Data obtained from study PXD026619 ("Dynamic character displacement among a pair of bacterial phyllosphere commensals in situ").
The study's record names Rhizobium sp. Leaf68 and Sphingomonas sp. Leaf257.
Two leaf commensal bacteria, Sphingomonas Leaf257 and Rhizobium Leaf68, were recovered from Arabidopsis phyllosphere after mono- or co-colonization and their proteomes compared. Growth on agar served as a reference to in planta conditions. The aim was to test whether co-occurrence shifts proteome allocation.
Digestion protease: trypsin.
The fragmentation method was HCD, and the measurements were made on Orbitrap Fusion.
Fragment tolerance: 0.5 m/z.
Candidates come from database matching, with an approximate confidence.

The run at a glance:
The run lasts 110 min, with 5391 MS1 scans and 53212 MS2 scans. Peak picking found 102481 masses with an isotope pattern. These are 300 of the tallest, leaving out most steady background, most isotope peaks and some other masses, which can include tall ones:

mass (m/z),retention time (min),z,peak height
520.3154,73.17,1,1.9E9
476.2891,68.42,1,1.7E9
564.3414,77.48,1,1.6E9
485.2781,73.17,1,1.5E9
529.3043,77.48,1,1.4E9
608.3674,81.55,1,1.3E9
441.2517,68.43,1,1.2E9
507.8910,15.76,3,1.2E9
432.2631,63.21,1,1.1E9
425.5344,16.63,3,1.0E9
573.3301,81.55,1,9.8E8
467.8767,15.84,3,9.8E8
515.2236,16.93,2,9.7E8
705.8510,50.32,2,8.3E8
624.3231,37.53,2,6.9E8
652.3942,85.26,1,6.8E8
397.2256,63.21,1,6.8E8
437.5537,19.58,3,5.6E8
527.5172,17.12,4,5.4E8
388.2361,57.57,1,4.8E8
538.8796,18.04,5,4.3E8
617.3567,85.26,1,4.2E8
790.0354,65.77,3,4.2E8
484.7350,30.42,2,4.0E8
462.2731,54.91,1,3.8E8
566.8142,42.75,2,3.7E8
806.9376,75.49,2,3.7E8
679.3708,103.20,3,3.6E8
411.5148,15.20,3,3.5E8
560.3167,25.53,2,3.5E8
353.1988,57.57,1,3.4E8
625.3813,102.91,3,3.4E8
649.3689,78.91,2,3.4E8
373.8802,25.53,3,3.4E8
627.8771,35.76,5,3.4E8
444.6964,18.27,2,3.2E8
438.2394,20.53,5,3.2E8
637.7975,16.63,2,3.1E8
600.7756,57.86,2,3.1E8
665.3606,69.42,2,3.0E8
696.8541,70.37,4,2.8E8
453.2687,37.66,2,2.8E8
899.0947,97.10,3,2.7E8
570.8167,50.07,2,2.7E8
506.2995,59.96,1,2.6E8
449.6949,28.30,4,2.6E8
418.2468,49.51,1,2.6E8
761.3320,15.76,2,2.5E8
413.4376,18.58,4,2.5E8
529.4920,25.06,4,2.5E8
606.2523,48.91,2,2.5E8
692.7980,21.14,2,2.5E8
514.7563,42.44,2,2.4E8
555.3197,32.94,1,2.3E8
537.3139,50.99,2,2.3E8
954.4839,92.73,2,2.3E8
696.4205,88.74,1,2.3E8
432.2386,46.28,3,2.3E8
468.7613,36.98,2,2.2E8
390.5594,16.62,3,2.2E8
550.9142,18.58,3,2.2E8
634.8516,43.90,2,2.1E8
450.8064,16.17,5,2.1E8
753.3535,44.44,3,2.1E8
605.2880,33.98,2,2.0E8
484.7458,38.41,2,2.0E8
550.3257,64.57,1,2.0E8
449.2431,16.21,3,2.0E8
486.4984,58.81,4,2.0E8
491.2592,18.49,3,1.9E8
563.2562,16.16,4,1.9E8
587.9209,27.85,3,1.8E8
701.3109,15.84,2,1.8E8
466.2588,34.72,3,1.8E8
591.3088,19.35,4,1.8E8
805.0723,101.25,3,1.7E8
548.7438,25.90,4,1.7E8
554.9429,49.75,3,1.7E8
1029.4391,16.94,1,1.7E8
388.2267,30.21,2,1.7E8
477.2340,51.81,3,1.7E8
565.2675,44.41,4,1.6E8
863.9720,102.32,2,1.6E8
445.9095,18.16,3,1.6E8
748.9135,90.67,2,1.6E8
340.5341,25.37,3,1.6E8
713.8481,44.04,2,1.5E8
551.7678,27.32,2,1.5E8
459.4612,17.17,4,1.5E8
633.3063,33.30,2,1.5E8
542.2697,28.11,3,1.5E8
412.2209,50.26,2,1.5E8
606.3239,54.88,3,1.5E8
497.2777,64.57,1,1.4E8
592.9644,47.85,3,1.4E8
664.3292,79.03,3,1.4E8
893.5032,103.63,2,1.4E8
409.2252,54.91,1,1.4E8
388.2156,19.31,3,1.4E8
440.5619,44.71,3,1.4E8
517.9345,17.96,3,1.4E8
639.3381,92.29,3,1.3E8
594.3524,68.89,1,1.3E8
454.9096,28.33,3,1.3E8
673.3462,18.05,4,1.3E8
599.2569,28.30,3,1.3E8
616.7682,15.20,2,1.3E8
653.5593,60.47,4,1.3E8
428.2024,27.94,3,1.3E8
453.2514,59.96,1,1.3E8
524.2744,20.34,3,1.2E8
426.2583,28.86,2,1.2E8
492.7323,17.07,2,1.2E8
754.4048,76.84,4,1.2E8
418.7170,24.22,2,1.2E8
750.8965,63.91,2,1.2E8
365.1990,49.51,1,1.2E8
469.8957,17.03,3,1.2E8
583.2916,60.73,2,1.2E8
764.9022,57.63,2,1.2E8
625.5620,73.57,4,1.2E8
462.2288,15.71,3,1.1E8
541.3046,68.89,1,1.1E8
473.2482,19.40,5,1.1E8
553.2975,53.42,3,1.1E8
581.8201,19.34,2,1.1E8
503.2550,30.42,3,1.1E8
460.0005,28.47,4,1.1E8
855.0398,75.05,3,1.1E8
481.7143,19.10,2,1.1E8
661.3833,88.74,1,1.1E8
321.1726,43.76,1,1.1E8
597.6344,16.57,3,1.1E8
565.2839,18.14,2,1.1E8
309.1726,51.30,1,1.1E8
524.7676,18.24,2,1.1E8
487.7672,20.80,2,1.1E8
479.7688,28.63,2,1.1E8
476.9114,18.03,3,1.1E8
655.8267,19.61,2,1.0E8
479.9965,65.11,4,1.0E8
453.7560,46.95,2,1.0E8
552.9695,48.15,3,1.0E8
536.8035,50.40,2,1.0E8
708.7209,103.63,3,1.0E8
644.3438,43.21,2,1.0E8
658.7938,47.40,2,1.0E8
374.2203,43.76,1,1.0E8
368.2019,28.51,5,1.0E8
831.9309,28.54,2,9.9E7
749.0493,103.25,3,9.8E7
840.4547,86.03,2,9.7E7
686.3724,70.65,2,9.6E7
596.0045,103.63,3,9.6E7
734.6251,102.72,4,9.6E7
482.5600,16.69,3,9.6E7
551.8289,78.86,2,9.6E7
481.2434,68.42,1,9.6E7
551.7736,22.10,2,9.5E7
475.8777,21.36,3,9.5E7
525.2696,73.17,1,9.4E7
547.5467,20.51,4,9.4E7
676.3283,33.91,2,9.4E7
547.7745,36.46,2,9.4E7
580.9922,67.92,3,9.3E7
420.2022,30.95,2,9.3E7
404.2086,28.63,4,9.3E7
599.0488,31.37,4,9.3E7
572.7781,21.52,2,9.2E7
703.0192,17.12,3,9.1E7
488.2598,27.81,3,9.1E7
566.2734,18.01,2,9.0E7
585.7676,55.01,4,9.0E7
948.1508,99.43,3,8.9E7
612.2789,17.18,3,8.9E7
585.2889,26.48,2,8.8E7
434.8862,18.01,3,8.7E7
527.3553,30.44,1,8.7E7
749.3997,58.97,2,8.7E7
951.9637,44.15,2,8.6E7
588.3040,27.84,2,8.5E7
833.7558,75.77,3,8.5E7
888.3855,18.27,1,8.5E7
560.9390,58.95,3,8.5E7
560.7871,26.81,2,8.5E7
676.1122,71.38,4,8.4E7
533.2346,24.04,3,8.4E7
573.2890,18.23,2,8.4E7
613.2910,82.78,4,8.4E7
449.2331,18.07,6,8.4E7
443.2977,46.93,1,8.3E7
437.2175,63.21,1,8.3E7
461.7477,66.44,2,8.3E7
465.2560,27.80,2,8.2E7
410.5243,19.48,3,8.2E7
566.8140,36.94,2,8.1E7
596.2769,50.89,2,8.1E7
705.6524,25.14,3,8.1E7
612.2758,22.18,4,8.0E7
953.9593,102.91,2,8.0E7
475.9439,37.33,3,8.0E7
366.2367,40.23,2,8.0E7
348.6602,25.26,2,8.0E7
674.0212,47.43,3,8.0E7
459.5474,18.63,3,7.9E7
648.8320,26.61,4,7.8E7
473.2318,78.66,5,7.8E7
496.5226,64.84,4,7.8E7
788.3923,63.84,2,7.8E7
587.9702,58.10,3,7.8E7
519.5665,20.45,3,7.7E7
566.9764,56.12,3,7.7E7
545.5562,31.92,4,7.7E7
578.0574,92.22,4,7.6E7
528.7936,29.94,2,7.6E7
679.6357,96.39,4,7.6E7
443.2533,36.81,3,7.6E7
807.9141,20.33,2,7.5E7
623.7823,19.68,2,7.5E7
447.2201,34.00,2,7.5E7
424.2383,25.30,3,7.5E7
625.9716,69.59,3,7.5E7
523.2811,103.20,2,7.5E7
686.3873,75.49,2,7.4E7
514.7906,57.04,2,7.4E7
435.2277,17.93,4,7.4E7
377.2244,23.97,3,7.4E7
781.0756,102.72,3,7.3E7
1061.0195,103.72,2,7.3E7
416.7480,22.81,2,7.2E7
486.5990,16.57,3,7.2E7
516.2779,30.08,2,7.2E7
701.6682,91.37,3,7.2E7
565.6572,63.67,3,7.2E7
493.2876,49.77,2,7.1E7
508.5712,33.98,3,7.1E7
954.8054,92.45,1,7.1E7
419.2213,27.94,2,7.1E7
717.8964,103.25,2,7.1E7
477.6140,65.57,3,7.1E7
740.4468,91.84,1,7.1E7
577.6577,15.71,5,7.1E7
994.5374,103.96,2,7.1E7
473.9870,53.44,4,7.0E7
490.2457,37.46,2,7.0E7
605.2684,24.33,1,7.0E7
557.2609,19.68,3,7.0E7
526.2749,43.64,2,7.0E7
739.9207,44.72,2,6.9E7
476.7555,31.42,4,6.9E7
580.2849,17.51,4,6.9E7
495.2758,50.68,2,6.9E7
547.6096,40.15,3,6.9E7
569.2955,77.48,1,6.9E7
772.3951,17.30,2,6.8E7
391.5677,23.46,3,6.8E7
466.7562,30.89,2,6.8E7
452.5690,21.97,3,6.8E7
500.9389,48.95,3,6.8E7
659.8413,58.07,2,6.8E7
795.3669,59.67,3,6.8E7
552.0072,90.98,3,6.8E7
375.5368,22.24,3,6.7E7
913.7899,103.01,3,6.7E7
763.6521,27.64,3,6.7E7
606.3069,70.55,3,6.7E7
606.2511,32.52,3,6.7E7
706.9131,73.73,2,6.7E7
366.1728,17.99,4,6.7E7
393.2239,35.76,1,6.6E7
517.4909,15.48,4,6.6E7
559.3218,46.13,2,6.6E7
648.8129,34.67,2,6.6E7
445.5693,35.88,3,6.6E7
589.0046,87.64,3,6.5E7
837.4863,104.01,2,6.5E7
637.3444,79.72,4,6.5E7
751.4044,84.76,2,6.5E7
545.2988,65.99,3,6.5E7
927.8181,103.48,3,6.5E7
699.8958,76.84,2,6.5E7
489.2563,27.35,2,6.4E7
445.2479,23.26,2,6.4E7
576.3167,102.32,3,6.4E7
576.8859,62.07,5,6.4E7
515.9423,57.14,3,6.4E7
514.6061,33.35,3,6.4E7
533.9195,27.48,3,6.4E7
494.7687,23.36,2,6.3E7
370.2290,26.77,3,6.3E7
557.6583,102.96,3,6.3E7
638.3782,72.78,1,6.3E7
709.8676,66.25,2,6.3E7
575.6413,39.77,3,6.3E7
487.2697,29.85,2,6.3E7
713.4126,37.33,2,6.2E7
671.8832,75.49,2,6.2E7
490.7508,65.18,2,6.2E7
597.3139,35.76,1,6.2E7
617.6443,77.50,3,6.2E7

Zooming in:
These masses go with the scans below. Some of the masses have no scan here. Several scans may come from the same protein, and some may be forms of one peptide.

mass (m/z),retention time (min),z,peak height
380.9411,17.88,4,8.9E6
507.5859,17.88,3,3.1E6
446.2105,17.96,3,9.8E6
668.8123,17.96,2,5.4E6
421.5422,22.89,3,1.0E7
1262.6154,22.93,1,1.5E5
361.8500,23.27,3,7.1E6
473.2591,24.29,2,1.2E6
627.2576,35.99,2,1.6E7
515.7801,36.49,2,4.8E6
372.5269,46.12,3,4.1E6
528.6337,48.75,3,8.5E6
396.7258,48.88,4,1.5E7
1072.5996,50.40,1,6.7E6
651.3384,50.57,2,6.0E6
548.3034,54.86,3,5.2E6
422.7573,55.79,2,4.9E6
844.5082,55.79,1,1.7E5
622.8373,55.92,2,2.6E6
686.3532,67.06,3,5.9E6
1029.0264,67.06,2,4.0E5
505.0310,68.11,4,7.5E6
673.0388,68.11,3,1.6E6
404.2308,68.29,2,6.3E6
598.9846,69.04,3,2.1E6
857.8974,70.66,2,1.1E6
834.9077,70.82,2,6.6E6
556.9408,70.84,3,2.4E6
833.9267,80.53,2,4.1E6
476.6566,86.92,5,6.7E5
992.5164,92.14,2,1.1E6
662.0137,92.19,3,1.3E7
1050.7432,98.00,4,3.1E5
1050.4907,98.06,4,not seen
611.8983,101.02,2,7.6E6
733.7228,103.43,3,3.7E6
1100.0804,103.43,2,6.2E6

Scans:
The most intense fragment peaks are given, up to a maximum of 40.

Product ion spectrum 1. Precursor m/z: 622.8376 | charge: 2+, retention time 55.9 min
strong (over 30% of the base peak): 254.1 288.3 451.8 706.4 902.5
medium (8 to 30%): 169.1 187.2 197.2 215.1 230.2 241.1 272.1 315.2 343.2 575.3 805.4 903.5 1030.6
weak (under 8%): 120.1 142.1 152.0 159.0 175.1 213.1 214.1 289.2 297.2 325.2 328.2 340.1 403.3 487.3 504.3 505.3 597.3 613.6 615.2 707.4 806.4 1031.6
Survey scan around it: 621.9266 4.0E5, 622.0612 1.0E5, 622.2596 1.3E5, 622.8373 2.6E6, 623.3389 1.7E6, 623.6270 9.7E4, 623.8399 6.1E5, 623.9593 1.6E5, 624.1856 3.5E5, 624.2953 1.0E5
Candidate: LTGAPVMATDLR (99%)
Source protein: UDP-N-acetylglucosamine 1-carboxyvinyltransferase (murA, A0A147IUB8, Sphingomonas sanguinis)
Peak identities: 175.1 -> y1; 187.2 -> a2; 197.2 -> b2-H2O; 215.1 -> b2; 254.1 -> b3-H2O; 272.1 -> b3; 288.3 -> y2; 315.2 -> a4; 325.2 -> b4-H2O; 343.2 -> b4; 403.3 -> y3; 451.8 -> y8++; 504.3 -> y4; 505.3 -> y4 M+1; 575.3 -> y5; 706.4 -> y6; 707.4 -> y6 M+1; 805.4 -> y7; 806.4 -> y7 M+1; 902.5 -> y8; 903.5 -> y8 M+1; 1030.6 -> y10; 1031.6 -> y10 M+1

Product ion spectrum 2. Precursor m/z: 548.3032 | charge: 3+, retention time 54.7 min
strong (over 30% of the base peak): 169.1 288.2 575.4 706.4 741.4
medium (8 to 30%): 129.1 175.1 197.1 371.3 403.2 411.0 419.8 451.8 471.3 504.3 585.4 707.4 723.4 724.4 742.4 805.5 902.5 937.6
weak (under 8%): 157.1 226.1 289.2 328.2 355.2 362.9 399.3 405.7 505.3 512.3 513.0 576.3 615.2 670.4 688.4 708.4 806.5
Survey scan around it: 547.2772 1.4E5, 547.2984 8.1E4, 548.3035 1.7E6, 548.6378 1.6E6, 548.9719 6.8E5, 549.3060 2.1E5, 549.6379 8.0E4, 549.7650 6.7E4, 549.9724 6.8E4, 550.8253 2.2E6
Compared with scan 1, the neutral mass is about 398.23 Da heavier. Shared peaks include that scan's y2, y3, y4, y5, y6, y7, y8 and y8++. Moved by the same mass: scan 1's b3 to 670.4 (b7 here), b4 to 741.4 (b8 here).
Candidate: GVNKLTGAPVMATDLR (99%)
Source protein: UDP-N-acetylglucosamine 1-carboxyvinyltransferase (murA, A0A147IUB8, Sphingomonas sanguinis)
Peak identities: 129.1 -> a2; 175.1 -> y1; 288.2 -> y2; 371.3 -> b8++ or a4; 399.3 -> b4; 403.2 -> y3; 411.0 -> b9-H2O++; 419.8 -> b9++; 451.8 -> y8++; 504.3 -> y4; 505.3 -> y4 M+1; 512.3 -> b5; 575.4 -> y5; 576.3 -> y5 M+1; 585.4 -> a6; 670.4 -> b7; 688.4 -> y6-H2O; 706.4 -> y6; 707.4 -> y6 M+1; 723.4 -> b8-H2O; 741.4 -> b8; 742.4 -> b8 M+1; 805.5 -> y7; 806.5 -> y7 M+1; 902.5 -> y8; 937.6 -> b10

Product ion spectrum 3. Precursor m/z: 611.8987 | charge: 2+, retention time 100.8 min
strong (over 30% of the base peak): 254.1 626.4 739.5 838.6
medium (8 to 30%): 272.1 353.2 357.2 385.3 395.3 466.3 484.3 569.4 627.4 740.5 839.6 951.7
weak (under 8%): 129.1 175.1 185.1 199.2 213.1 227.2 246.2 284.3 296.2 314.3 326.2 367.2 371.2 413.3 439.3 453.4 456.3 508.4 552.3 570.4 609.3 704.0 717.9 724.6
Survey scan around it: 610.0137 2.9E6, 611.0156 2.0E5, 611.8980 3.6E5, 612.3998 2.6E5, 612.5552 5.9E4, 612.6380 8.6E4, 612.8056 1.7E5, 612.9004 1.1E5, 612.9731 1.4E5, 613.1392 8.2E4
Candidate: ASILVLGPILAR (98%)
Source protein: UDP-N-acetylglucosamine 1-carboxyvinyltransferase (murA, A0A147IUB8, Sphingomonas sanguinis)
Peak identities: 175.1 -> y1; 246.2 -> y2; 254.1 -> b3-H2O; 272.1 -> b3; 357.2 -> a4; 367.2 -> b4-H2O; 385.3 -> b4; 456.3 -> a5; 466.3 -> b5-H2O; 484.3 -> b5; 552.3 -> y5-NH3; 569.4 -> y5; 570.4 -> y5 M+1; 609.3 -> y6-NH3; 626.4 -> y6; 627.4 -> y6 M+1; 739.5 -> y7; 740.5 -> y7 M+1; 838.6 -> y8; 839.6 -> y8 M+1; 951.7 -> y9

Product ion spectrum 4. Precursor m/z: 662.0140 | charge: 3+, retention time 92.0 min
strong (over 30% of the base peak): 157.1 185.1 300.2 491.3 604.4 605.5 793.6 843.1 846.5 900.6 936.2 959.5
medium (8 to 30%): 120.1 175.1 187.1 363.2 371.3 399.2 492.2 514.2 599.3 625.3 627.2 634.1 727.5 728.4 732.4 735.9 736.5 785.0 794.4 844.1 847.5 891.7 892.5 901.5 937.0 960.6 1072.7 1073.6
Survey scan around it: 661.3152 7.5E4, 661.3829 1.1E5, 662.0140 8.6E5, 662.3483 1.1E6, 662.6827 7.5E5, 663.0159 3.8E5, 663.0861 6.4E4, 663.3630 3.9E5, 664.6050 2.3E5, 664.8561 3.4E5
Candidate: LADVDGFGHLLNQIGASTR (99%)
Source protein: UDP-N-acetylglucosamine 1-carboxyvinyltransferase (murA, A0A147IUB8, Sphingomonas sanguinis)
Peak identities: 120.1 -> F immonium; 157.1 -> a2 or y1-H2O; 175.1 -> y1; 185.1 -> b2; 300.2 -> b3; 363.2 -> y3; 371.3 -> a4; 399.2 -> b4; 491.3 -> y5; 492.2 -> y5 M+1; 514.2 -> b5; 604.4 -> y6; 627.2 -> b12++; 634.1 -> y12++; 732.4 -> y7; 735.9 -> y14++; 793.6 -> y15++; 843.1 -> y16++; 846.5 -> y8; 847.5 -> y8 M+1; 900.6 -> y17++; 936.2 -> y18++; 959.5 -> y9; 960.6 -> y9 M+1; 1072.7 -> y10; 1073.6 -> y10 M+1

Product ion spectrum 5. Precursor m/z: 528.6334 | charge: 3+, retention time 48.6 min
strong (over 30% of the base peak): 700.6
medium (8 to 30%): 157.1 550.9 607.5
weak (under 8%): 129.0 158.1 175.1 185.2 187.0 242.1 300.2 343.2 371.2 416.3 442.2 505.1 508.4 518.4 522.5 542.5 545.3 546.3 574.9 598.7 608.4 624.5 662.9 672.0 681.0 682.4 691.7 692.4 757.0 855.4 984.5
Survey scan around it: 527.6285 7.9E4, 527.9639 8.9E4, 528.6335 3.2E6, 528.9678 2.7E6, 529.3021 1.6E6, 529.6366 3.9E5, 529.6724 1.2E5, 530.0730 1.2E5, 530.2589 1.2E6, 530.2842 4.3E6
Candidate: ALGELGGLGRDELKR (99%)
Source protein: Acetyl-coenzyme A carboxylase carboxyl transferase subunit alpha (accA, A0ABU5LLX7, Sphingomonas sanguinis)
Peak identities: 157.1 -> a2 or y1-H2O; 175.1 -> y1; 185.2 -> b2; 522.5 -> y9++; 545.3 -> y4; 550.9 -> y10++; 607.5 -> y11++; 672.0 -> y12++; 700.6 -> y13++; 757.0 -> y14++; 855.4 -> y7-H2O

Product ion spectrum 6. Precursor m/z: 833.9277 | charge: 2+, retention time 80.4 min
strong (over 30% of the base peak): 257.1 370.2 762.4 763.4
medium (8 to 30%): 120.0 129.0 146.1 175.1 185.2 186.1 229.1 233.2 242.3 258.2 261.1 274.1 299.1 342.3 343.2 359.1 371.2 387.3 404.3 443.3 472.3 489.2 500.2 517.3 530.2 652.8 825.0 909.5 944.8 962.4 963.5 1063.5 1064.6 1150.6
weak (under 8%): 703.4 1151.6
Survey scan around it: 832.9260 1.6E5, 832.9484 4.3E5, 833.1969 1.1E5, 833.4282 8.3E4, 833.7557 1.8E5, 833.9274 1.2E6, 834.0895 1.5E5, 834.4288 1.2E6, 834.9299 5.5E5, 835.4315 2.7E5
Candidate: AGQLFSTEAPYDIVR (99%)
Source protein: UDP-N-acetylglucosamine 1-carboxyvinyltransferase (murA, A0A147IUB8, Sphingomonas sanguinis)
Peak identities: 120.0 -> F immonium; 129.0 -> b2; 175.1 -> y1; 229.1 -> a3; 257.1 -> b3; 274.1 -> y2; 342.3 -> a4; 370.2 -> b4; 371.2 -> b4 M+1; 387.3 -> y3; 489.2 -> a5; 500.2 -> b5-NH3; 517.3 -> b5; 762.4 -> y6; 763.4 -> y6 M+1; 825.0 -> precursor-H2O++; 962.4 -> y8; 963.5 -> y8 M+1; 1063.5 -> y9; 1150.6 -> y10; 1151.6 -> y10 M+1

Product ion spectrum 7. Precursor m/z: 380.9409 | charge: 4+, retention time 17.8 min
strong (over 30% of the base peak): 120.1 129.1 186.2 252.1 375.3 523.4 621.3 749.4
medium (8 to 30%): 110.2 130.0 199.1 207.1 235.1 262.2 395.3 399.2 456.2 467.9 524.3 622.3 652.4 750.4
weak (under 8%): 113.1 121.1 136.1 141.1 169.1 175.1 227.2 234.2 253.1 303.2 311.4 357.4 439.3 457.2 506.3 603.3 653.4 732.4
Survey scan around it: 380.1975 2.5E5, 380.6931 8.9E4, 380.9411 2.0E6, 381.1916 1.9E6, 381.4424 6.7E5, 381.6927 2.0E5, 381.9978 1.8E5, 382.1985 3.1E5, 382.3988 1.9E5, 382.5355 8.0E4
Candidate: HNFGMGKPEGYRK (99%)
Source protein: Acetyl-coenzyme A carboxylase carboxyl transferase subunit alpha (accA, A0ABU5LLX7, Sphingomonas sanguinis)
Peak identities: 120.1 -> F immonium; 129.1 -> y1-H2O; 136.1 -> Y immonium; 234.2 -> b2-H2O; 235.1 -> b2-NH3; 252.1 -> b2; 262.2 -> y4++; 303.2 -> y2; 375.3 -> y6++; 399.2 -> b3; 456.2 -> b4; 457.2 -> b4 M+1; 467.9 -> y8++; 506.3 -> y4-NH3; 523.4 -> y4; 652.4 -> y5; 653.4 -> y5 M+1; 732.4 -> y6-NH3; 749.4 -> y6; 750.4 -> y6 M+1

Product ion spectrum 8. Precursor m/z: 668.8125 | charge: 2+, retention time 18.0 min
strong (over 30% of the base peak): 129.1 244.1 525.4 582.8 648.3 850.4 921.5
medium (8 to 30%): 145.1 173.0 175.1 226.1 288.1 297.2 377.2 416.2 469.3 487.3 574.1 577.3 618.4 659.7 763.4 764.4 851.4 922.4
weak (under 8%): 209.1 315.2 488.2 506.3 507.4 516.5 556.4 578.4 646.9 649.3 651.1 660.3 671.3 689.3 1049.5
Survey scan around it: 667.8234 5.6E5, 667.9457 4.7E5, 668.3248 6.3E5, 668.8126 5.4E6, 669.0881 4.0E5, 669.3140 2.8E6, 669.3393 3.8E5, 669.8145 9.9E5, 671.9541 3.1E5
Candidate: TADKASDAAEAMR (99%)
Source protein: Acetyl-coenzyme A carboxylase carboxyl transferase subunit alpha (accA, A0ABU5LLX7, Sphingomonas sanguinis)
Peak identities: 145.1 -> a2; 173.0 -> b2; 175.1 -> y1; 288.1 -> b3; 377.2 -> y3; 416.2 -> b4; 469.3 -> b5-H2O; 487.3 -> b5; 506.3 -> y4; 525.4 -> y10++; 556.4 -> b6-H2O; 577.3 -> y5; 578.4 -> y5 M+1; 582.8 -> y11++; 618.4 -> y12++; 648.3 -> y6; 649.3 -> y6 M+1; 659.7 -> precursor-H2O++; 671.3 -> b7-H2O; 689.3 -> b7; 763.4 -> y7; 764.4 -> y7 M+1; 850.4 -> y8; 851.4 -> y8 M+1; 921.5 -> y9; 922.4 -> y9 M+1; 1049.5 -> y10

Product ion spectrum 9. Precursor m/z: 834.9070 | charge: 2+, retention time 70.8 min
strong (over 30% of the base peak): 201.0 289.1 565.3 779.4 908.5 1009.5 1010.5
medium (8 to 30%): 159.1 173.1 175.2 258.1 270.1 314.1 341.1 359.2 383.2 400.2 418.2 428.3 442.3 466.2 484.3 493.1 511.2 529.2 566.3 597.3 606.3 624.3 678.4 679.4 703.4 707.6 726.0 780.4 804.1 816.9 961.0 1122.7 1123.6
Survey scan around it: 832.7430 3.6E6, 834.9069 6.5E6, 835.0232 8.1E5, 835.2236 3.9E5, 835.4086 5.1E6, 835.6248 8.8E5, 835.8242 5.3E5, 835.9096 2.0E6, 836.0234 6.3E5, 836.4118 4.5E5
Candidate: AEGTSTLTETIFENR (99%)
Source protein: UDP-N-acetylglucosamine 1-carboxyvinyltransferase (murA, A0A147IUB8, Sphingomonas sanguinis)
Peak identities: 173.1 -> a2; 175.2 -> y1; 201.0 -> b2; 258.1 -> b3; 289.1 -> y2; 341.1 -> b4-H2O; 359.2 -> b4; 400.2 -> y3-H2O; 418.2 -> y3; 428.3 -> b5-H2O; 529.2 -> b6-H2O; 565.3 -> y4; 566.3 -> y4 M+1; 678.4 -> y5; 679.4 -> y5 M+1; 726.0 -> y13-H2O++; 779.4 -> y6; 780.4 -> y6 M+1; 908.5 -> y7; 1009.5 -> y8; 1010.5 -> y8 M+1; 1122.7 -> y9; 1123.6 -> y9 M+1

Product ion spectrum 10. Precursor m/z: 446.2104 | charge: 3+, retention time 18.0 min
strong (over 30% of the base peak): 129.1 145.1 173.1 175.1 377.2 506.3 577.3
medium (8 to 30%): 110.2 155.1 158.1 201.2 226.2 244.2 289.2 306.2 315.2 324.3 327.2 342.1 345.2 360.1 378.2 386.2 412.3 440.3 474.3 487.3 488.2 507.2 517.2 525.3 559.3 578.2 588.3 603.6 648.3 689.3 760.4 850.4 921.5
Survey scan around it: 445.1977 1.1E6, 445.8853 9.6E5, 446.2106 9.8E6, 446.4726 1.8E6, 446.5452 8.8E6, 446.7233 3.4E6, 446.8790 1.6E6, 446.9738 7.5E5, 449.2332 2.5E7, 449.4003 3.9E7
Same neutral mass as scan 8, in a different charge state and at about the same time. The peaks in common include scan 8's y1, y3, y4, y5, y6, y8, y9 and y10++.
Candidate: TADKASDAAEAMR (99%)
Source protein: Acetyl-coenzyme A carboxylase carboxyl transferase subunit alpha (accA, A0ABU5LLX7, Sphingomonas sanguinis)
Peak identities: 145.1 -> a2; 155.1 -> b2-H2O; 158.1 -> y1-NH3; 173.1 -> b2; 175.1 -> y1; 244.2 -> b5++; 289.2 -> y5++ or y2-NH3; 306.2 -> y2; 345.2 -> b7++; 377.2 -> y3; 378.2 -> y3 M+1; 440.3 -> precursor-H2O+++; 487.3 -> b5; 488.2 -> y4-H2O; 506.3 -> y4; 507.2 -> y4 M+1; 525.3 -> y10++; 559.3 -> y5-H2O; 577.3 -> y5; 578.2 -> y5 M+1; 648.3 -> y6; 689.3 -> b7; 760.4 -> b8; 850.4 -> y8; 921.5 -> y9

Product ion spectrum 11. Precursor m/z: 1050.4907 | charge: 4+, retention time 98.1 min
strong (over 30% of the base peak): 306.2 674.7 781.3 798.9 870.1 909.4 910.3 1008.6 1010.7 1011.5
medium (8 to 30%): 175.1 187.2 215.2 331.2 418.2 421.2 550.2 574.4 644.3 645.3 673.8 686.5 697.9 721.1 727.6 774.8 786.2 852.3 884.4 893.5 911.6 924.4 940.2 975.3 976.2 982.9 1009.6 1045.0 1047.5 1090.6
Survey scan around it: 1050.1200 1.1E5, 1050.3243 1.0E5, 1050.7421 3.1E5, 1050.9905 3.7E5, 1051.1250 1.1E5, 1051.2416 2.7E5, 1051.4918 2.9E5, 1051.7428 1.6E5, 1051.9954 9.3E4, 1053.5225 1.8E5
Candidate: LHGATYSVMPDRIEAGSYAC(+57.02)AAAITGGDLELVGAC(+57.02)AEDMR (90%)
Source protein: a variant or close relative of UDP-N-acetylglucosamine 1-carboxyvinyltransferase (murA, A0A147IUB8, Sphingomonas sanguinis)
Peak identities: 175.1 -> y1; 306.2 -> y2; 421.2 -> y3; 550.2 -> y4; 727.6 -> b20+++; 774.8 -> b22+++; 781.3 -> y6; 786.2 -> b14++; 852.3 -> y7; 870.1 -> b25+++; 893.5 -> b17++; 909.4 -> y8; 910.3 -> y8 M+1; 975.3 -> b18++ or y19++; 1010.7 -> y20++ or b19++; 1090.6 -> y21++ or b20++

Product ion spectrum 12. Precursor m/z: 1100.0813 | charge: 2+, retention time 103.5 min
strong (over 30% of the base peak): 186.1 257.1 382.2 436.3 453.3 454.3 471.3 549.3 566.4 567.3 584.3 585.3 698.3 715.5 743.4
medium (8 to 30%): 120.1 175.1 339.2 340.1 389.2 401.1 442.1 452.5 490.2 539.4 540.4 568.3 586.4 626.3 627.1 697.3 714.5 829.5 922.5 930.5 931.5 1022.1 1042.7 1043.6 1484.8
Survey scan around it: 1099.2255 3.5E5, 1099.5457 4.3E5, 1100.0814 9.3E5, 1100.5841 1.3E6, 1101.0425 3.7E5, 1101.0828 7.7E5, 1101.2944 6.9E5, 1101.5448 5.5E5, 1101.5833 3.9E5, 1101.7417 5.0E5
Candidate: NAALTLMPC(+57.02)AILTDEPVTLR (99%)
Source protein: UDP-N-acetylglucosamine 1-carboxyvinyltransferase (murA, A0A147IUB8, Sphingomonas sanguinis)
Peak identities: 175.1 -> y1; 186.1 -> b2; 257.1 -> b3; 389.2 -> y3; 453.3 -> b5-H2O; 471.3 -> b5; 566.4 -> b6-H2O; 584.3 -> b6; 697.3 -> b7-H2O or y6-NH3; 698.3 -> b7-NH3; 714.5 -> y6; 715.5 -> b7; 743.4 -> y13++; 829.5 -> y7; 930.5 -> y8; 1043.6 -> y9; 1484.8 -> y13

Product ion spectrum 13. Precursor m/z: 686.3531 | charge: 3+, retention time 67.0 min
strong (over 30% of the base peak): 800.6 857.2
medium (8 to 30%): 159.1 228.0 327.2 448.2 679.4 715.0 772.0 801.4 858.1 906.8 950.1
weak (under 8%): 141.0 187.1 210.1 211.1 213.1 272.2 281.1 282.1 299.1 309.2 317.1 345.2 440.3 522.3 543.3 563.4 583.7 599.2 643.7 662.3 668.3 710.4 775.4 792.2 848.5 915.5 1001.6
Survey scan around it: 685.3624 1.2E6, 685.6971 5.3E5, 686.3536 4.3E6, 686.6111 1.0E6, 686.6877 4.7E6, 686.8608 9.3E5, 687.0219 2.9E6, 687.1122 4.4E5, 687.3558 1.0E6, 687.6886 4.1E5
Candidate: GTSVLGNAAREPEIVDLC(+57.02)R (99%)
Source protein: UDP-N-acetylglucosamine 1-carboxyvinyltransferase (murA, A0A147IUB8, Sphingomonas sanguinis)
Peak identities: 141.0 -> b2-H2O; 159.1 -> b2; 228.0 -> b3-H2O; 282.1 -> y4++; 327.2 -> b4-H2O; 345.2 -> b4; 440.3 -> b5-H2O; 448.2 -> y3; 563.4 -> y4; 643.7 -> y10++; 662.3 -> y5; 679.4 -> y11++; 715.0 -> y12++; 772.0 -> y13++; 775.4 -> y6; 800.6 -> y14++; 857.2 -> y15++; 906.8 -> y16++; 950.1 -> y17++; 1001.6 -> y8

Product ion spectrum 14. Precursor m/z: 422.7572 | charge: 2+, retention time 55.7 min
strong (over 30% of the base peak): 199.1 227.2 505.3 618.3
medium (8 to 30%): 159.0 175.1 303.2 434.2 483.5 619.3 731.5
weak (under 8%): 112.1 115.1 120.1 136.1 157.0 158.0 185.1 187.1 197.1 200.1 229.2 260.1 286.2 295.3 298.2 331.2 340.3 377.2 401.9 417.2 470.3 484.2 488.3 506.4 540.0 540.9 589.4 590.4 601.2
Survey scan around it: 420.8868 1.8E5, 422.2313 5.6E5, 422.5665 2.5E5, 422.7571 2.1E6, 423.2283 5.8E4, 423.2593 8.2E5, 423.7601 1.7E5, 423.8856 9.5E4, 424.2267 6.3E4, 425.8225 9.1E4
Candidate: LLIAMGAR (98%)
Source protein: UDP-N-acetylglucosamine 1-carboxyvinyltransferase (murA, A0A147IUB8, Sphingomonas sanguinis)
Peak identities: 157.0 -> y1-H2O; 175.1 -> y1; 199.1 -> a2; 227.2 -> b2; 229.2 -> y2-NH3; 286.2 -> y3-NH3; 303.2 -> y3; 340.3 -> b3; 417.2 -> y4-NH3; 434.2 -> y4; 488.3 -> y5-NH3; 505.3 -> y5; 506.4 -> y5 M+1; 601.2 -> y6-NH3; 618.3 -> y6; 619.3 -> y6 M+1; 731.5 -> y7

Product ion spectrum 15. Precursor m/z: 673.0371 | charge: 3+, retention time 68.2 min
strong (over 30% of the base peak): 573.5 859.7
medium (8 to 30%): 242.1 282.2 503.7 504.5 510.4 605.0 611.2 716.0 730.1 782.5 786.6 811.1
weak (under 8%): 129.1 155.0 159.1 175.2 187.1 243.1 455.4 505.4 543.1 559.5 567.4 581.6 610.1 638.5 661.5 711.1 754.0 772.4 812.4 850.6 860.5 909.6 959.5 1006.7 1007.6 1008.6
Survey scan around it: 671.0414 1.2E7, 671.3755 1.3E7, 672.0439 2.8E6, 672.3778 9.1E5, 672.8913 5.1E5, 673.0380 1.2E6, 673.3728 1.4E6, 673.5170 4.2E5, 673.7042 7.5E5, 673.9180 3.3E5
Candidate: VSLPGGC(+57.02)AIGNRPIDLHLK (90%)
Source protein: UDP-N-acetylglucosamine 1-carboxyvinyltransferase (murA, A0A147IUB8, Sphingomonas sanguinis)
Peak identities: 129.1 -> y1-H2O; 159.1 -> a2; 187.1 -> b2; 242.1 -> y2-H2O; 282.2 -> b3-H2O; 510.4 -> y4; 573.5 -> y16+++; 611.2 -> y17+++; 638.5 -> y11++; 754.0 -> y13++; 782.5 -> y14++; 811.1 -> y15++ or b16++; 850.6 -> y16-H2O++; 859.7 -> y16++; 959.5 -> y18++

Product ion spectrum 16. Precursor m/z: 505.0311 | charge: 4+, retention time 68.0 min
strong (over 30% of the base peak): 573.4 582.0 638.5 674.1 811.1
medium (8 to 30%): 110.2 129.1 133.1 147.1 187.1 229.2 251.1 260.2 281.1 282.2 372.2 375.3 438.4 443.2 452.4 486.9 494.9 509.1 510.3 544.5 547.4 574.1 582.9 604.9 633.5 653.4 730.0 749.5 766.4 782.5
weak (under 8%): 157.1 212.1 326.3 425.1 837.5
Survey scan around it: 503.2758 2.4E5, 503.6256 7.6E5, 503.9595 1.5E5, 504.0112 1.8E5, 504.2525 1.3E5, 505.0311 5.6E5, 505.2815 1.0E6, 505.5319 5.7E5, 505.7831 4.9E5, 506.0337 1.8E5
The same neutral mass as scan 15, at another charge and at about the same time. The peaks in common include that scan's b2, y4, y11++ and y14++.
Candidate: VSLPGGC(+57.02)AIGNRPIDLHLK (99%)
Source protein: UDP-N-acetylglucosamine 1-carboxyvinyltransferase (murA, A0A147IUB8, Sphingomonas sanguinis)
Peak identities: 110.2 -> H immonium; 129.1 -> y1-H2O; 147.1 -> y1; 187.1 -> b2; 260.2 -> y2; 282.2 -> b3-H2O; 510.3 -> y4; 544.5 -> y9-H2O++; 582.0 -> y10++; 638.5 -> y11++; 653.4 -> b7-H2O; 674.1 -> y12++; 782.5 -> y14++; 811.1 -> y15++ or b16++; 837.5 -> b9-H2O

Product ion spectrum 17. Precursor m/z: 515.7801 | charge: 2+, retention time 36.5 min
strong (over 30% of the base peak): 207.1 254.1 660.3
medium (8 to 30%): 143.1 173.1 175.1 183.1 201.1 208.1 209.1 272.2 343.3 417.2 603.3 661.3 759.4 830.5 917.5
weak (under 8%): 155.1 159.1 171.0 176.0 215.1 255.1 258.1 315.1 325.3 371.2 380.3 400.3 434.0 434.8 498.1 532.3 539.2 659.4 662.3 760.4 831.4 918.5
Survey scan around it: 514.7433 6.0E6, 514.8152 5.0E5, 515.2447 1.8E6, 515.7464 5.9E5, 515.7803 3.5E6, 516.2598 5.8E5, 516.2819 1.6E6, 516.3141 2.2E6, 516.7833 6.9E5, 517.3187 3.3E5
Candidate: LSAVGADIER (99%)
Source protein: UDP-N-acetylglucosamine 1-carboxyvinyltransferase (murA, A0A147IUB8, Sphingomonas sanguinis)
Peak identities: 173.1 -> a2; 175.1 -> y1; 183.1 -> b2-H2O; 201.1 -> b2; 254.1 -> b3-H2O; 272.2 -> b3; 343.3 -> a4; 371.2 -> b4; 380.3 -> y7++; 417.2 -> y3; 532.3 -> y4; 603.3 -> y5; 660.3 -> y6; 661.3 -> y6 M+1; 759.4 -> y7; 760.4 -> y7 M+1; 830.5 -> y8; 831.4 -> y8 M+1; 917.5 -> y9; 918.5 -> y9 M+1

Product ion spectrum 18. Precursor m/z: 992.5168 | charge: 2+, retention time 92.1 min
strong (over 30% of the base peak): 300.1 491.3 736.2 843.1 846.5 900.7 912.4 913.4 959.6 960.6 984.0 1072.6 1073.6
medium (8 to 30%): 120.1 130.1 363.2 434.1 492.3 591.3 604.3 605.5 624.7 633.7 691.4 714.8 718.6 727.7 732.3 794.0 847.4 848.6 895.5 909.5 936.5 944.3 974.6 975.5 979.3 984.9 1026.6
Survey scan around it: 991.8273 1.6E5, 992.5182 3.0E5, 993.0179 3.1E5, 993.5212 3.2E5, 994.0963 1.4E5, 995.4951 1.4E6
The same neutral mass as scan 4, in a different charge state and at about the same time. The peaks in common include scan 4's y7, y8, y9, y10, y12++, y14++, y16++ and y17++.
Candidate: LADVDGFGHLLNQIGASTR (99%)
Source protein: UDP-N-acetylglucosamine 1-carboxyvinyltransferase (murA, A0A147IUB8, Sphingomonas sanguinis)
Peak identities: 120.1 -> F immonium; 300.1 -> b3; 363.2 -> y3; 434.1 -> y4; 491.3 -> y5; 492.3 -> y5 M+1; 604.3 -> y6; 605.5 -> y11++; 633.7 -> y12++; 732.3 -> y7; 736.2 -> y14++; 843.1 -> y16++; 846.5 -> y8; 847.4 -> y8 M+1; 900.7 -> y17++; 912.4 -> b9; 959.6 -> y9; 960.6 -> y9 M+1; 1072.6 -> y10; 1073.6 -> y10 M+1

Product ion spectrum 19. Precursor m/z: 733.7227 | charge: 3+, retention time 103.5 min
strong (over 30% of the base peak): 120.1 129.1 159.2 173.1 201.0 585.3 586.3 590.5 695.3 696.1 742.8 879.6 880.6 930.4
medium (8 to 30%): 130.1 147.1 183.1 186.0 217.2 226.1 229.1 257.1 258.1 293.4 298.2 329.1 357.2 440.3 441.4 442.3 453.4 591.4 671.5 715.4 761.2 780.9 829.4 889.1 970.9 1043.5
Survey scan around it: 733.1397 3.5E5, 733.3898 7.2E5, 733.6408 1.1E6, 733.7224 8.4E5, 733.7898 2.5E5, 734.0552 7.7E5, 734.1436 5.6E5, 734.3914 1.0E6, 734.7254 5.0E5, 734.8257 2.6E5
The same neutral mass as scan 12, in a different charge state and at about the same time. Recurring here: that scan's b2, b3, b7, y7 and y8.
Candidate: NAALTLMPC(+57.02)AILTDEPVTLR (90%)
Source protein: UDP-N-acetylglucosamine 1-carboxyvinyltransferase (murA, A0A147IUB8, Sphingomonas sanguinis)
Peak identities: 129.1 -> b3++; 186.0 -> b2; 229.1 -> a3; 257.1 -> b3; 293.4 -> y5++; 585.3 -> y5; 586.3 -> y5 M+1; 715.4 -> b7; 742.8 -> y13++; 829.4 -> y7; 930.4 -> y8

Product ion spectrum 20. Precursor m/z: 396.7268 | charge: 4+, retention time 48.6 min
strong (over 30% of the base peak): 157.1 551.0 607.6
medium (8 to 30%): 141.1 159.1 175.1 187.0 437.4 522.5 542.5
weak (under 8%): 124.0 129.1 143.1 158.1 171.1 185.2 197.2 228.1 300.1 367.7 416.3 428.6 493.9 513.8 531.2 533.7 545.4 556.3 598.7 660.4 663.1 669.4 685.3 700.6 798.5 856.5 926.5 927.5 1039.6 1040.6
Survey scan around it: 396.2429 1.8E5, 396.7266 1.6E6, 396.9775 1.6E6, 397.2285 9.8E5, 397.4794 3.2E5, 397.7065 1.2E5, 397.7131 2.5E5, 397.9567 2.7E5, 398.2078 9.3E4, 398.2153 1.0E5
The same neutral mass as scan 5, at another charge and at about the same time. Recurring here: scan 5's b2, y1, y4, y9++, y10++, y11++ and y13++.
Candidate: ALGELGGLGRDELKR (99%)
Source protein: Acetyl-coenzyme A carboxylase carboxyl transferase subunit alpha (accA, A0ABU5LLX7, Sphingomonas sanguinis)
Peak identities: 157.1 -> a2 or y1-H2O; 175.1 -> y1; 185.2 -> b2; 416.3 -> y3; 437.4 -> y7++; 493.9 -> y8++; 522.5 -> y9++; 545.4 -> y4; 551.0 -> y10++; 607.6 -> y11++; 660.4 -> y5; 700.6 -> y13++; 798.5 -> y6-H2O; 856.5 -> y7-NH3; 1039.6 -> b11; 1040.6 -> b11 M+1

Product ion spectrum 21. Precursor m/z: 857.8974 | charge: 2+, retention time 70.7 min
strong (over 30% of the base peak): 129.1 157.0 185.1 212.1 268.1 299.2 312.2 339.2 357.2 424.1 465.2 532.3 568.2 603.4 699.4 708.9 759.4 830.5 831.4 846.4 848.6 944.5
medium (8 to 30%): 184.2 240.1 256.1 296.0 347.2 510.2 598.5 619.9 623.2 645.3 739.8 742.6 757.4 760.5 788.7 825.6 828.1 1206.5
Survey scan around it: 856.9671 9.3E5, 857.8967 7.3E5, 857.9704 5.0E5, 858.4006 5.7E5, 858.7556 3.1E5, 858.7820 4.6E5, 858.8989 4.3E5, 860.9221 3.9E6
Candidate: LANPNPDFFAYSC(+57.02)AK (90%)
Source protein: Short-chain dehydrogenase (NS258_04010, A0A147JB65, Sphingomonas sanguinis)
Peak identities: 129.1 -> y1-H2O; 157.0 -> a2; 185.1 -> b2; 299.2 -> b3; 465.2 -> y4; 510.2 -> b5; 603.4 -> y10++; 699.4 -> y6; 708.9 -> y12++; 846.4 -> y7; 848.6 -> precursor-H2O++

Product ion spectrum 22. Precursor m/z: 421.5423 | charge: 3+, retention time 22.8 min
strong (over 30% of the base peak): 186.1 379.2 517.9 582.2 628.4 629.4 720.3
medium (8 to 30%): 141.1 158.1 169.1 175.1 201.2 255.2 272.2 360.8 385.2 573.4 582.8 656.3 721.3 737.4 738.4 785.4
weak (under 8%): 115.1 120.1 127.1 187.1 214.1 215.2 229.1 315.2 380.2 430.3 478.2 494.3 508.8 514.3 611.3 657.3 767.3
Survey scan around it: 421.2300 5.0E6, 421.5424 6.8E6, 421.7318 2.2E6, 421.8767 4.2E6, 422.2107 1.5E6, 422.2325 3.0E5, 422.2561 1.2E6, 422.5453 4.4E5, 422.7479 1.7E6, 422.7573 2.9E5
Candidate: VEGTRPEDFGR (99%)
Source protein: UDP-N-acetylglucosamine 1-carboxyvinyltransferase (murA, A0A147IUB8, Sphingomonas sanguinis)
Peak identities: 115.1 -> b2++; 120.1 -> F immonium; 158.1 -> y1-NH3; 175.1 -> y1; 201.2 -> a2; 214.1 -> y2-H2O; 229.1 -> b2; 272.2 -> b5++; 360.8 -> y6++; 379.2 -> y3; 380.2 -> y3 M+1; 385.2 -> b7++; 494.3 -> y4; 508.8 -> y9-H2O++; 517.9 -> y9++; 573.4 -> y10-H2O++; 582.2 -> y10++; 720.3 -> y6; 721.3 -> y6 M+1

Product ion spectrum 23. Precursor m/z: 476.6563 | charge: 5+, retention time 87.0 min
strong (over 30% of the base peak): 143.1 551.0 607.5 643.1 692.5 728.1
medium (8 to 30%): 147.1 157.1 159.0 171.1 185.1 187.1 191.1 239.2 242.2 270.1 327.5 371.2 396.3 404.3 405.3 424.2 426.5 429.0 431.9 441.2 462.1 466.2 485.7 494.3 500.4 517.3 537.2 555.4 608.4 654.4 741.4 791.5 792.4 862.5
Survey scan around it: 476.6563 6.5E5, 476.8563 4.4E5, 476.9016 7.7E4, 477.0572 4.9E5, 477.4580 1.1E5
Candidate: LTGPDAADALAVAITHAHHLASAR (99%)
Source protein: Crossover junction endodeoxyribonuclease RuvC (ruvC, A0A7Y7QVU4, Sphingomonas sanguinis)
Peak identities: 396.3 -> y7++; 404.3 -> y4; 431.9 -> y8++; 466.2 -> b5-H2O; 517.3 -> y5; 537.2 -> b6-H2O; 551.0 -> y10++; 555.4 -> b6; 607.5 -> y11++; 643.1 -> y12++; 654.4 -> y6; 692.5 -> y13++; 728.1 -> y14++; 741.4 -> b8; 791.5 -> y7; 792.4 -> y7 M+1; 862.5 -> y8

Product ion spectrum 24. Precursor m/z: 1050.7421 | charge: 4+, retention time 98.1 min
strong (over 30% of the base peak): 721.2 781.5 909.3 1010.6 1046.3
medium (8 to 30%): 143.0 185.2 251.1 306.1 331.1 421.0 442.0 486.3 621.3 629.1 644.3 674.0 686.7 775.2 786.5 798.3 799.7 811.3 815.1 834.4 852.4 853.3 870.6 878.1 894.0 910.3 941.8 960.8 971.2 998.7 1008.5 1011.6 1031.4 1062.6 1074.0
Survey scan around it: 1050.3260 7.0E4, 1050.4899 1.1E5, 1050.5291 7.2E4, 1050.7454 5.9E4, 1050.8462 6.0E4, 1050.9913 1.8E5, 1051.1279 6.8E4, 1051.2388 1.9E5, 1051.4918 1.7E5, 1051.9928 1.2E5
Candidate: LHGATYSVMPDRIEAGSYAC(+57.02)AAAITGGDLELVGAC(+57.02)AEDMR picked at isotope +1 (90%)
Source protein: a variant or close relative of UDP-N-acetylglucosamine 1-carboxyvinyltransferase (murA, A0A147IUB8, Sphingomonas sanguinis)
Peak identities: 251.1 -> b2; 306.1 -> y2; 421.0 -> y3; 621.3 -> y5; 721.2 -> b13++; 781.5 -> y6; 834.4 -> y7-H2O; 852.4 -> y7; 909.3 -> y8; 910.3 -> y8 M+1; 1008.5 -> y9; 1010.6 -> y20++ or b19++; 1046.3 -> precursor-H2O++++

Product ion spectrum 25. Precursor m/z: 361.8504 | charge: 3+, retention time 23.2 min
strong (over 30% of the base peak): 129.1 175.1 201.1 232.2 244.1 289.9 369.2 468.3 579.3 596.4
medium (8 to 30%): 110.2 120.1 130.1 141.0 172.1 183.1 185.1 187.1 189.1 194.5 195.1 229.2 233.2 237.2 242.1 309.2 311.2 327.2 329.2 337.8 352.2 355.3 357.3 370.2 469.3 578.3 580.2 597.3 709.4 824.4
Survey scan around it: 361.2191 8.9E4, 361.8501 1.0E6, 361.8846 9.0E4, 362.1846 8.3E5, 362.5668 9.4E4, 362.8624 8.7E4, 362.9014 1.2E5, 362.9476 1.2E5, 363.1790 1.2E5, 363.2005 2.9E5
Candidate: MGADIQVHGR (99%)
Source protein: UDP-N-acetylglucosamine 1-carboxyvinyltransferase (murA, A0A147IUB8, Sphingomonas sanguinis)
Peak identities: 110.2 -> H immonium; 175.1 -> y1; 185.1 -> y3++; 189.1 -> b2; 232.2 -> y2; 237.2 -> y6+++; 242.1 -> b3-H2O; 352.2 -> y3-NH3; 355.3 -> y6++; 369.2 -> y3; 370.2 -> y3 M+1; 468.3 -> y4; 469.3 -> y4 M+1; 596.4 -> y5; 597.3 -> y5 M+1; 709.4 -> y6; 824.4 -> y7

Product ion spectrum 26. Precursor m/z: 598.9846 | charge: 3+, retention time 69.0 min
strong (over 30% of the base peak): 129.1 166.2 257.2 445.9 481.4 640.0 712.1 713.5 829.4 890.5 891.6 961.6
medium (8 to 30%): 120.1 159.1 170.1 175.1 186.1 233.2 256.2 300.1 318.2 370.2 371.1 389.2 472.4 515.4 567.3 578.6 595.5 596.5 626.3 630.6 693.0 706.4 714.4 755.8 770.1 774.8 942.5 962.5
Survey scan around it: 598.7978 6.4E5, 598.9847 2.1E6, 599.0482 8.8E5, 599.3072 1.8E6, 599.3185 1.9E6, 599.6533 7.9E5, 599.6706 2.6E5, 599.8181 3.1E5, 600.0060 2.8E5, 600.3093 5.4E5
Relative to scan 6, this peptide measures about 128.09 Da heavier. The peaks in common include scan 6's b2, b3 and b4. Shifted by that mass: scan 6's y3 to 515.4 (y4 here), y6 to 890.5 (y7 here).
Candidate: AGQLFSTEAPYDIVRK (99%)
Source protein: UDP-N-acetylglucosamine 1-carboxyvinyltransferase (murA, A0A147IUB8, Sphingomonas sanguinis)
Peak identities: 120.1 -> F immonium; 129.1 -> b2; 257.2 -> b3; 370.2 -> b4; 445.9 -> y7++; 472.4 -> y8-H2O++; 481.4 -> y8++; 515.4 -> y4; 596.5 -> y10++; 630.6 -> y5; 640.0 -> y11++; 713.5 -> y12++; 770.1 -> y13++; 890.5 -> y7; 891.6 -> y7 M+1; 961.6 -> y8; 962.5 -> y8 M+1

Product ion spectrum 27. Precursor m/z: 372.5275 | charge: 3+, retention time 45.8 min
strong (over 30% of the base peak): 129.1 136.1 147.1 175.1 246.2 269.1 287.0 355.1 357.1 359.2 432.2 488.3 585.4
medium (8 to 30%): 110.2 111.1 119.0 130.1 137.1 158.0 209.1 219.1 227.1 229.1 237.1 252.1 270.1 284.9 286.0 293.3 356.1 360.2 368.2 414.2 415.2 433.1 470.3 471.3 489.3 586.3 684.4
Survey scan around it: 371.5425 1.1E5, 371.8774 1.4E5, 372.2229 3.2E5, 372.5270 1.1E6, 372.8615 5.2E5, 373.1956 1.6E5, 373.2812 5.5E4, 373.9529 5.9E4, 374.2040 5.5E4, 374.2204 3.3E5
Candidate: YMHVPELAR (95%)
Source protein: UDP-N-acetylglucosamine 1-carboxyvinyltransferase (murA, A0A147IUB8, Sphingomonas sanguinis)
Peak identities: 110.2 -> H immonium; 136.1 -> Y immonium; 175.1 -> y1; 229.1 -> y2-NH3; 246.2 -> y2; 293.3 -> y5++; 359.2 -> y3; 360.2 -> y3 M+1; 414.2 -> b3-H2O; 432.2 -> b3; 470.3 -> y4-H2O; 488.3 -> y4; 585.4 -> y5; 586.3 -> y5 M+1; 684.4 -> y6

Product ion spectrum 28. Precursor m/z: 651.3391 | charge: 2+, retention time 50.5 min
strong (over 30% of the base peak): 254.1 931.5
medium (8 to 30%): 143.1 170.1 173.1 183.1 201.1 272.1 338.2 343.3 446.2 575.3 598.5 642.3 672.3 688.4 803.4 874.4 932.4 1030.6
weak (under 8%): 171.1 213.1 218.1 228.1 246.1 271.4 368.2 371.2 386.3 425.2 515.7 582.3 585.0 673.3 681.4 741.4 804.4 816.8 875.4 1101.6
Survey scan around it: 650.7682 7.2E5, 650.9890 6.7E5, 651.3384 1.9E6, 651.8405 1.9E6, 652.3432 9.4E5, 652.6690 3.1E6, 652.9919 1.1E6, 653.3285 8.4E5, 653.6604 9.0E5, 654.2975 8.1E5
Compared with scan 17, the neutral mass is about 271.12 Da heavier. Recurring here: scan 17's b2, b3 and b4. Shifted by that mass: scan 17's y1 to 446.2 (y4 here), y3 to 688.4 (y6 here), y4 to 803.4 (y7 here), y5 to 874.4 (y8 here), y6 to 931.5 (y9 here).
Candidate: LSAVGADIERVGD (99%)
Source protein: UDP-N-acetylglucosamine 1-carboxyvinyltransferase (murA, A0A147IUB8, Sphingomonas sanguinis)
Peak identities: 173.1 -> a2 or y2-H2O; 183.1 -> b2-H2O; 201.1 -> b2; 254.1 -> b3-H2O; 272.1 -> b3; 343.3 -> a4; 371.2 -> b4; 446.2 -> y4; 515.7 -> y10++; 575.3 -> y5; 585.0 -> b12++; 642.3 -> precursor-H2O++; 688.4 -> y6; 803.4 -> y7; 804.4 -> y7 M+1; 874.4 -> y8; 875.4 -> y8 M+1; 931.5 -> y9; 932.4 -> y9 M+1; 1030.6 -> y10; 1101.6 -> y11

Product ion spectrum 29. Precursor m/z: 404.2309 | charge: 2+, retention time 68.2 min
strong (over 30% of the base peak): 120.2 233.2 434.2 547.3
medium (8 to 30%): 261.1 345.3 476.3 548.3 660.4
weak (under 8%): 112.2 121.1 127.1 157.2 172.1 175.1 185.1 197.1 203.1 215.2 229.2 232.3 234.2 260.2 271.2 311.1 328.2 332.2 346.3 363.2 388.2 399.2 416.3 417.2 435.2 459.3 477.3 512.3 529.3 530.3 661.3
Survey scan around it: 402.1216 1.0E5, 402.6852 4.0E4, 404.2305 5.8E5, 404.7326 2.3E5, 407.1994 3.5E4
Candidate: FLAMGRL (75%)
Source protein: Acetyl-coenzyme A carboxylase carboxyl transferase subunit alpha (accA, A0ABU5LLX7, Sphingomonas sanguinis), if the peptide is right
Peak identities: 233.2 -> a2; 261.1 -> b2; 271.2 -> y2-NH3; 328.2 -> y3-NH3; 332.2 -> b3; 345.3 -> y3; 459.3 -> y4-NH3; 476.3 -> y4; 477.3 -> y4 M+1; 530.3 -> y5-NH3; 547.3 -> y5; 548.3 -> y5 M+1; 660.4 -> y6; 661.3 -> y6 M+1

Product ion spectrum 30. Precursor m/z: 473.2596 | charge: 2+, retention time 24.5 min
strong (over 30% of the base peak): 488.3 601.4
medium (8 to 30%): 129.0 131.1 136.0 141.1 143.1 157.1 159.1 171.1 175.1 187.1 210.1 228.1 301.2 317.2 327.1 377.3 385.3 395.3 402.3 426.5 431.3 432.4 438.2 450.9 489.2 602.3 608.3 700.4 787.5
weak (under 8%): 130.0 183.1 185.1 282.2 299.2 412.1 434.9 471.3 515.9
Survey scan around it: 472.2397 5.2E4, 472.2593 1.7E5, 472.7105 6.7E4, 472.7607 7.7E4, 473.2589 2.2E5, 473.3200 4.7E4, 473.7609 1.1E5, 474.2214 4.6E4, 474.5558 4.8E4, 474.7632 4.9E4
Candidate: GTSVLGNAAR (99%)
Source protein: UDP-N-acetylglucosamine 1-carboxyvinyltransferase (murA, A0A147IUB8, Sphingomonas sanguinis)
Peak identities: 131.1 -> a2; 141.1 -> b2-H2O; 157.1 -> y1-H2O; 159.1 -> b2; 175.1 -> y1; 228.1 -> b3-H2O or y2-H2O; 299.2 -> y3-H2O; 301.2 -> y6++; 317.2 -> y3; 327.1 -> b4-H2O; 431.3 -> y4; 471.3 -> y5-NH3; 488.3 -> y5; 489.2 -> y5 M+1; 601.4 -> y6; 602.3 -> y6 M+1; 700.4 -> y7 or b8; 787.5 -> y8

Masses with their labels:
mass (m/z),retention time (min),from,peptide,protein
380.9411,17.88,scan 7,HNFGMGKPEGYRK,accA
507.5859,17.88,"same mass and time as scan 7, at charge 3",HNFGMGKPEGYRK,accA
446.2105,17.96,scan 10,TADKASDAAEAMR,accA
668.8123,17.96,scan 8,TADKASDAAEAMR,accA
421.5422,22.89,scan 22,VEGTRPEDFGR,murA
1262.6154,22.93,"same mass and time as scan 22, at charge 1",VEGTRPEDFGR,murA
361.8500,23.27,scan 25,MGADIQVHGR,murA
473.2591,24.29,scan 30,GTSVLGNAAR,murA
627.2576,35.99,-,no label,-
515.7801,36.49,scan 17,LSAVGADIER,murA
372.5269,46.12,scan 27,YMHVPELAR,murA
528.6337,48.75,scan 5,ALGELGGLGRDELKR,accA
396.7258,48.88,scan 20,ALGELGGLGRDELKR,accA
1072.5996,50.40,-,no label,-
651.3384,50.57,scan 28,LSAVGADIERVGD,murA
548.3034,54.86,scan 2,GVNKLTGAPVMATDLR,murA
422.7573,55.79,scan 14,LLIAMGAR,murA
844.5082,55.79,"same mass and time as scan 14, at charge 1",LLIAMGAR,murA
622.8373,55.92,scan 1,LTGAPVMATDLR,murA
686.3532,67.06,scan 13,GTSVLGNAAREPEIVDLC(+57.02)R,murA
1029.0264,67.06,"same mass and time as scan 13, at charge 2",GTSVLGNAAREPEIVDLC(+57.02)R,murA
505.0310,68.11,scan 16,VSLPGGC(+57.02)AIGNRPIDLHLK,murA
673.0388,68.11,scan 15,VSLPGGC(+57.02)AIGNRPIDLHLK,murA
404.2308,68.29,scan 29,FLAMGRL (uncertain),"accA, if the peptide is right"
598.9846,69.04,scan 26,AGQLFSTEAPYDIVRK,murA
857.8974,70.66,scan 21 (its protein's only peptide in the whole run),LANPNPDFFAYSC(+57.02)AK,Short-chain dehydrogenase (A0A147JB65) (rests on one peptide)
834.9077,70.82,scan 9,AEGTSTLTETIFENR,murA
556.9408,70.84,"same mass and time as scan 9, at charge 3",AEGTSTLTETIFENR,murA
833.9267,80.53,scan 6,AGQLFSTEAPYDIVR,murA
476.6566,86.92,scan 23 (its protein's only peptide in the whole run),LTGPDAADALAVAITHAHHLASAR,ruvC (rests on one peptide)
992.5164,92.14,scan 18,LADVDGFGHLLNQIGASTR,murA
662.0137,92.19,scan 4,LADVDGFGHLLNQIGASTR,murA
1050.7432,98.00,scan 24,LHGATYSVMPDRIEAGSYAC(+57.02)AAAITGGDLELVGAC(+57.02)AEDMR picked at isotope +1,a variant or close relative of murA
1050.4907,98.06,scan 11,LHGATYSVMPDRIEAGSYAC(+57.02)AAAITGGDLELVGAC(+57.02)AEDMR,a variant or close relative of murA
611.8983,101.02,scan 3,ASILVLGPILAR,murA
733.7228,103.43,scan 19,NAALTLMPC(+57.02)AILTDEPVTLR,murA
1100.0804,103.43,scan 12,NAALTLMPC(+57.02)AILTDEPVTLR,murA

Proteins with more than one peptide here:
- Scans 1, 2, 3, 4, 6, 9, 11, 12, 13, 14, 15, 16, 17, 18, 19, 22, 24, 25, 26, 27, 28 and 30: 18 peptides of UDP-N-acetylglucosamine 1-carboxyvinyltransferase (murA, A0A147IUB8, Sphingomonas sanguinis) or of its close relatives.
- Scans 5, 7, 8, 10 and 20: 3 peptides of Acetyl-coenzyme A carboxylase carboxyl transferase subunit alpha (accA, A0ABU5LLX7, Sphingomonas sanguinis). These scans cover residues 127-139, 237-249 and 290-304 of its 316 residues. Scan 29 may belong here too.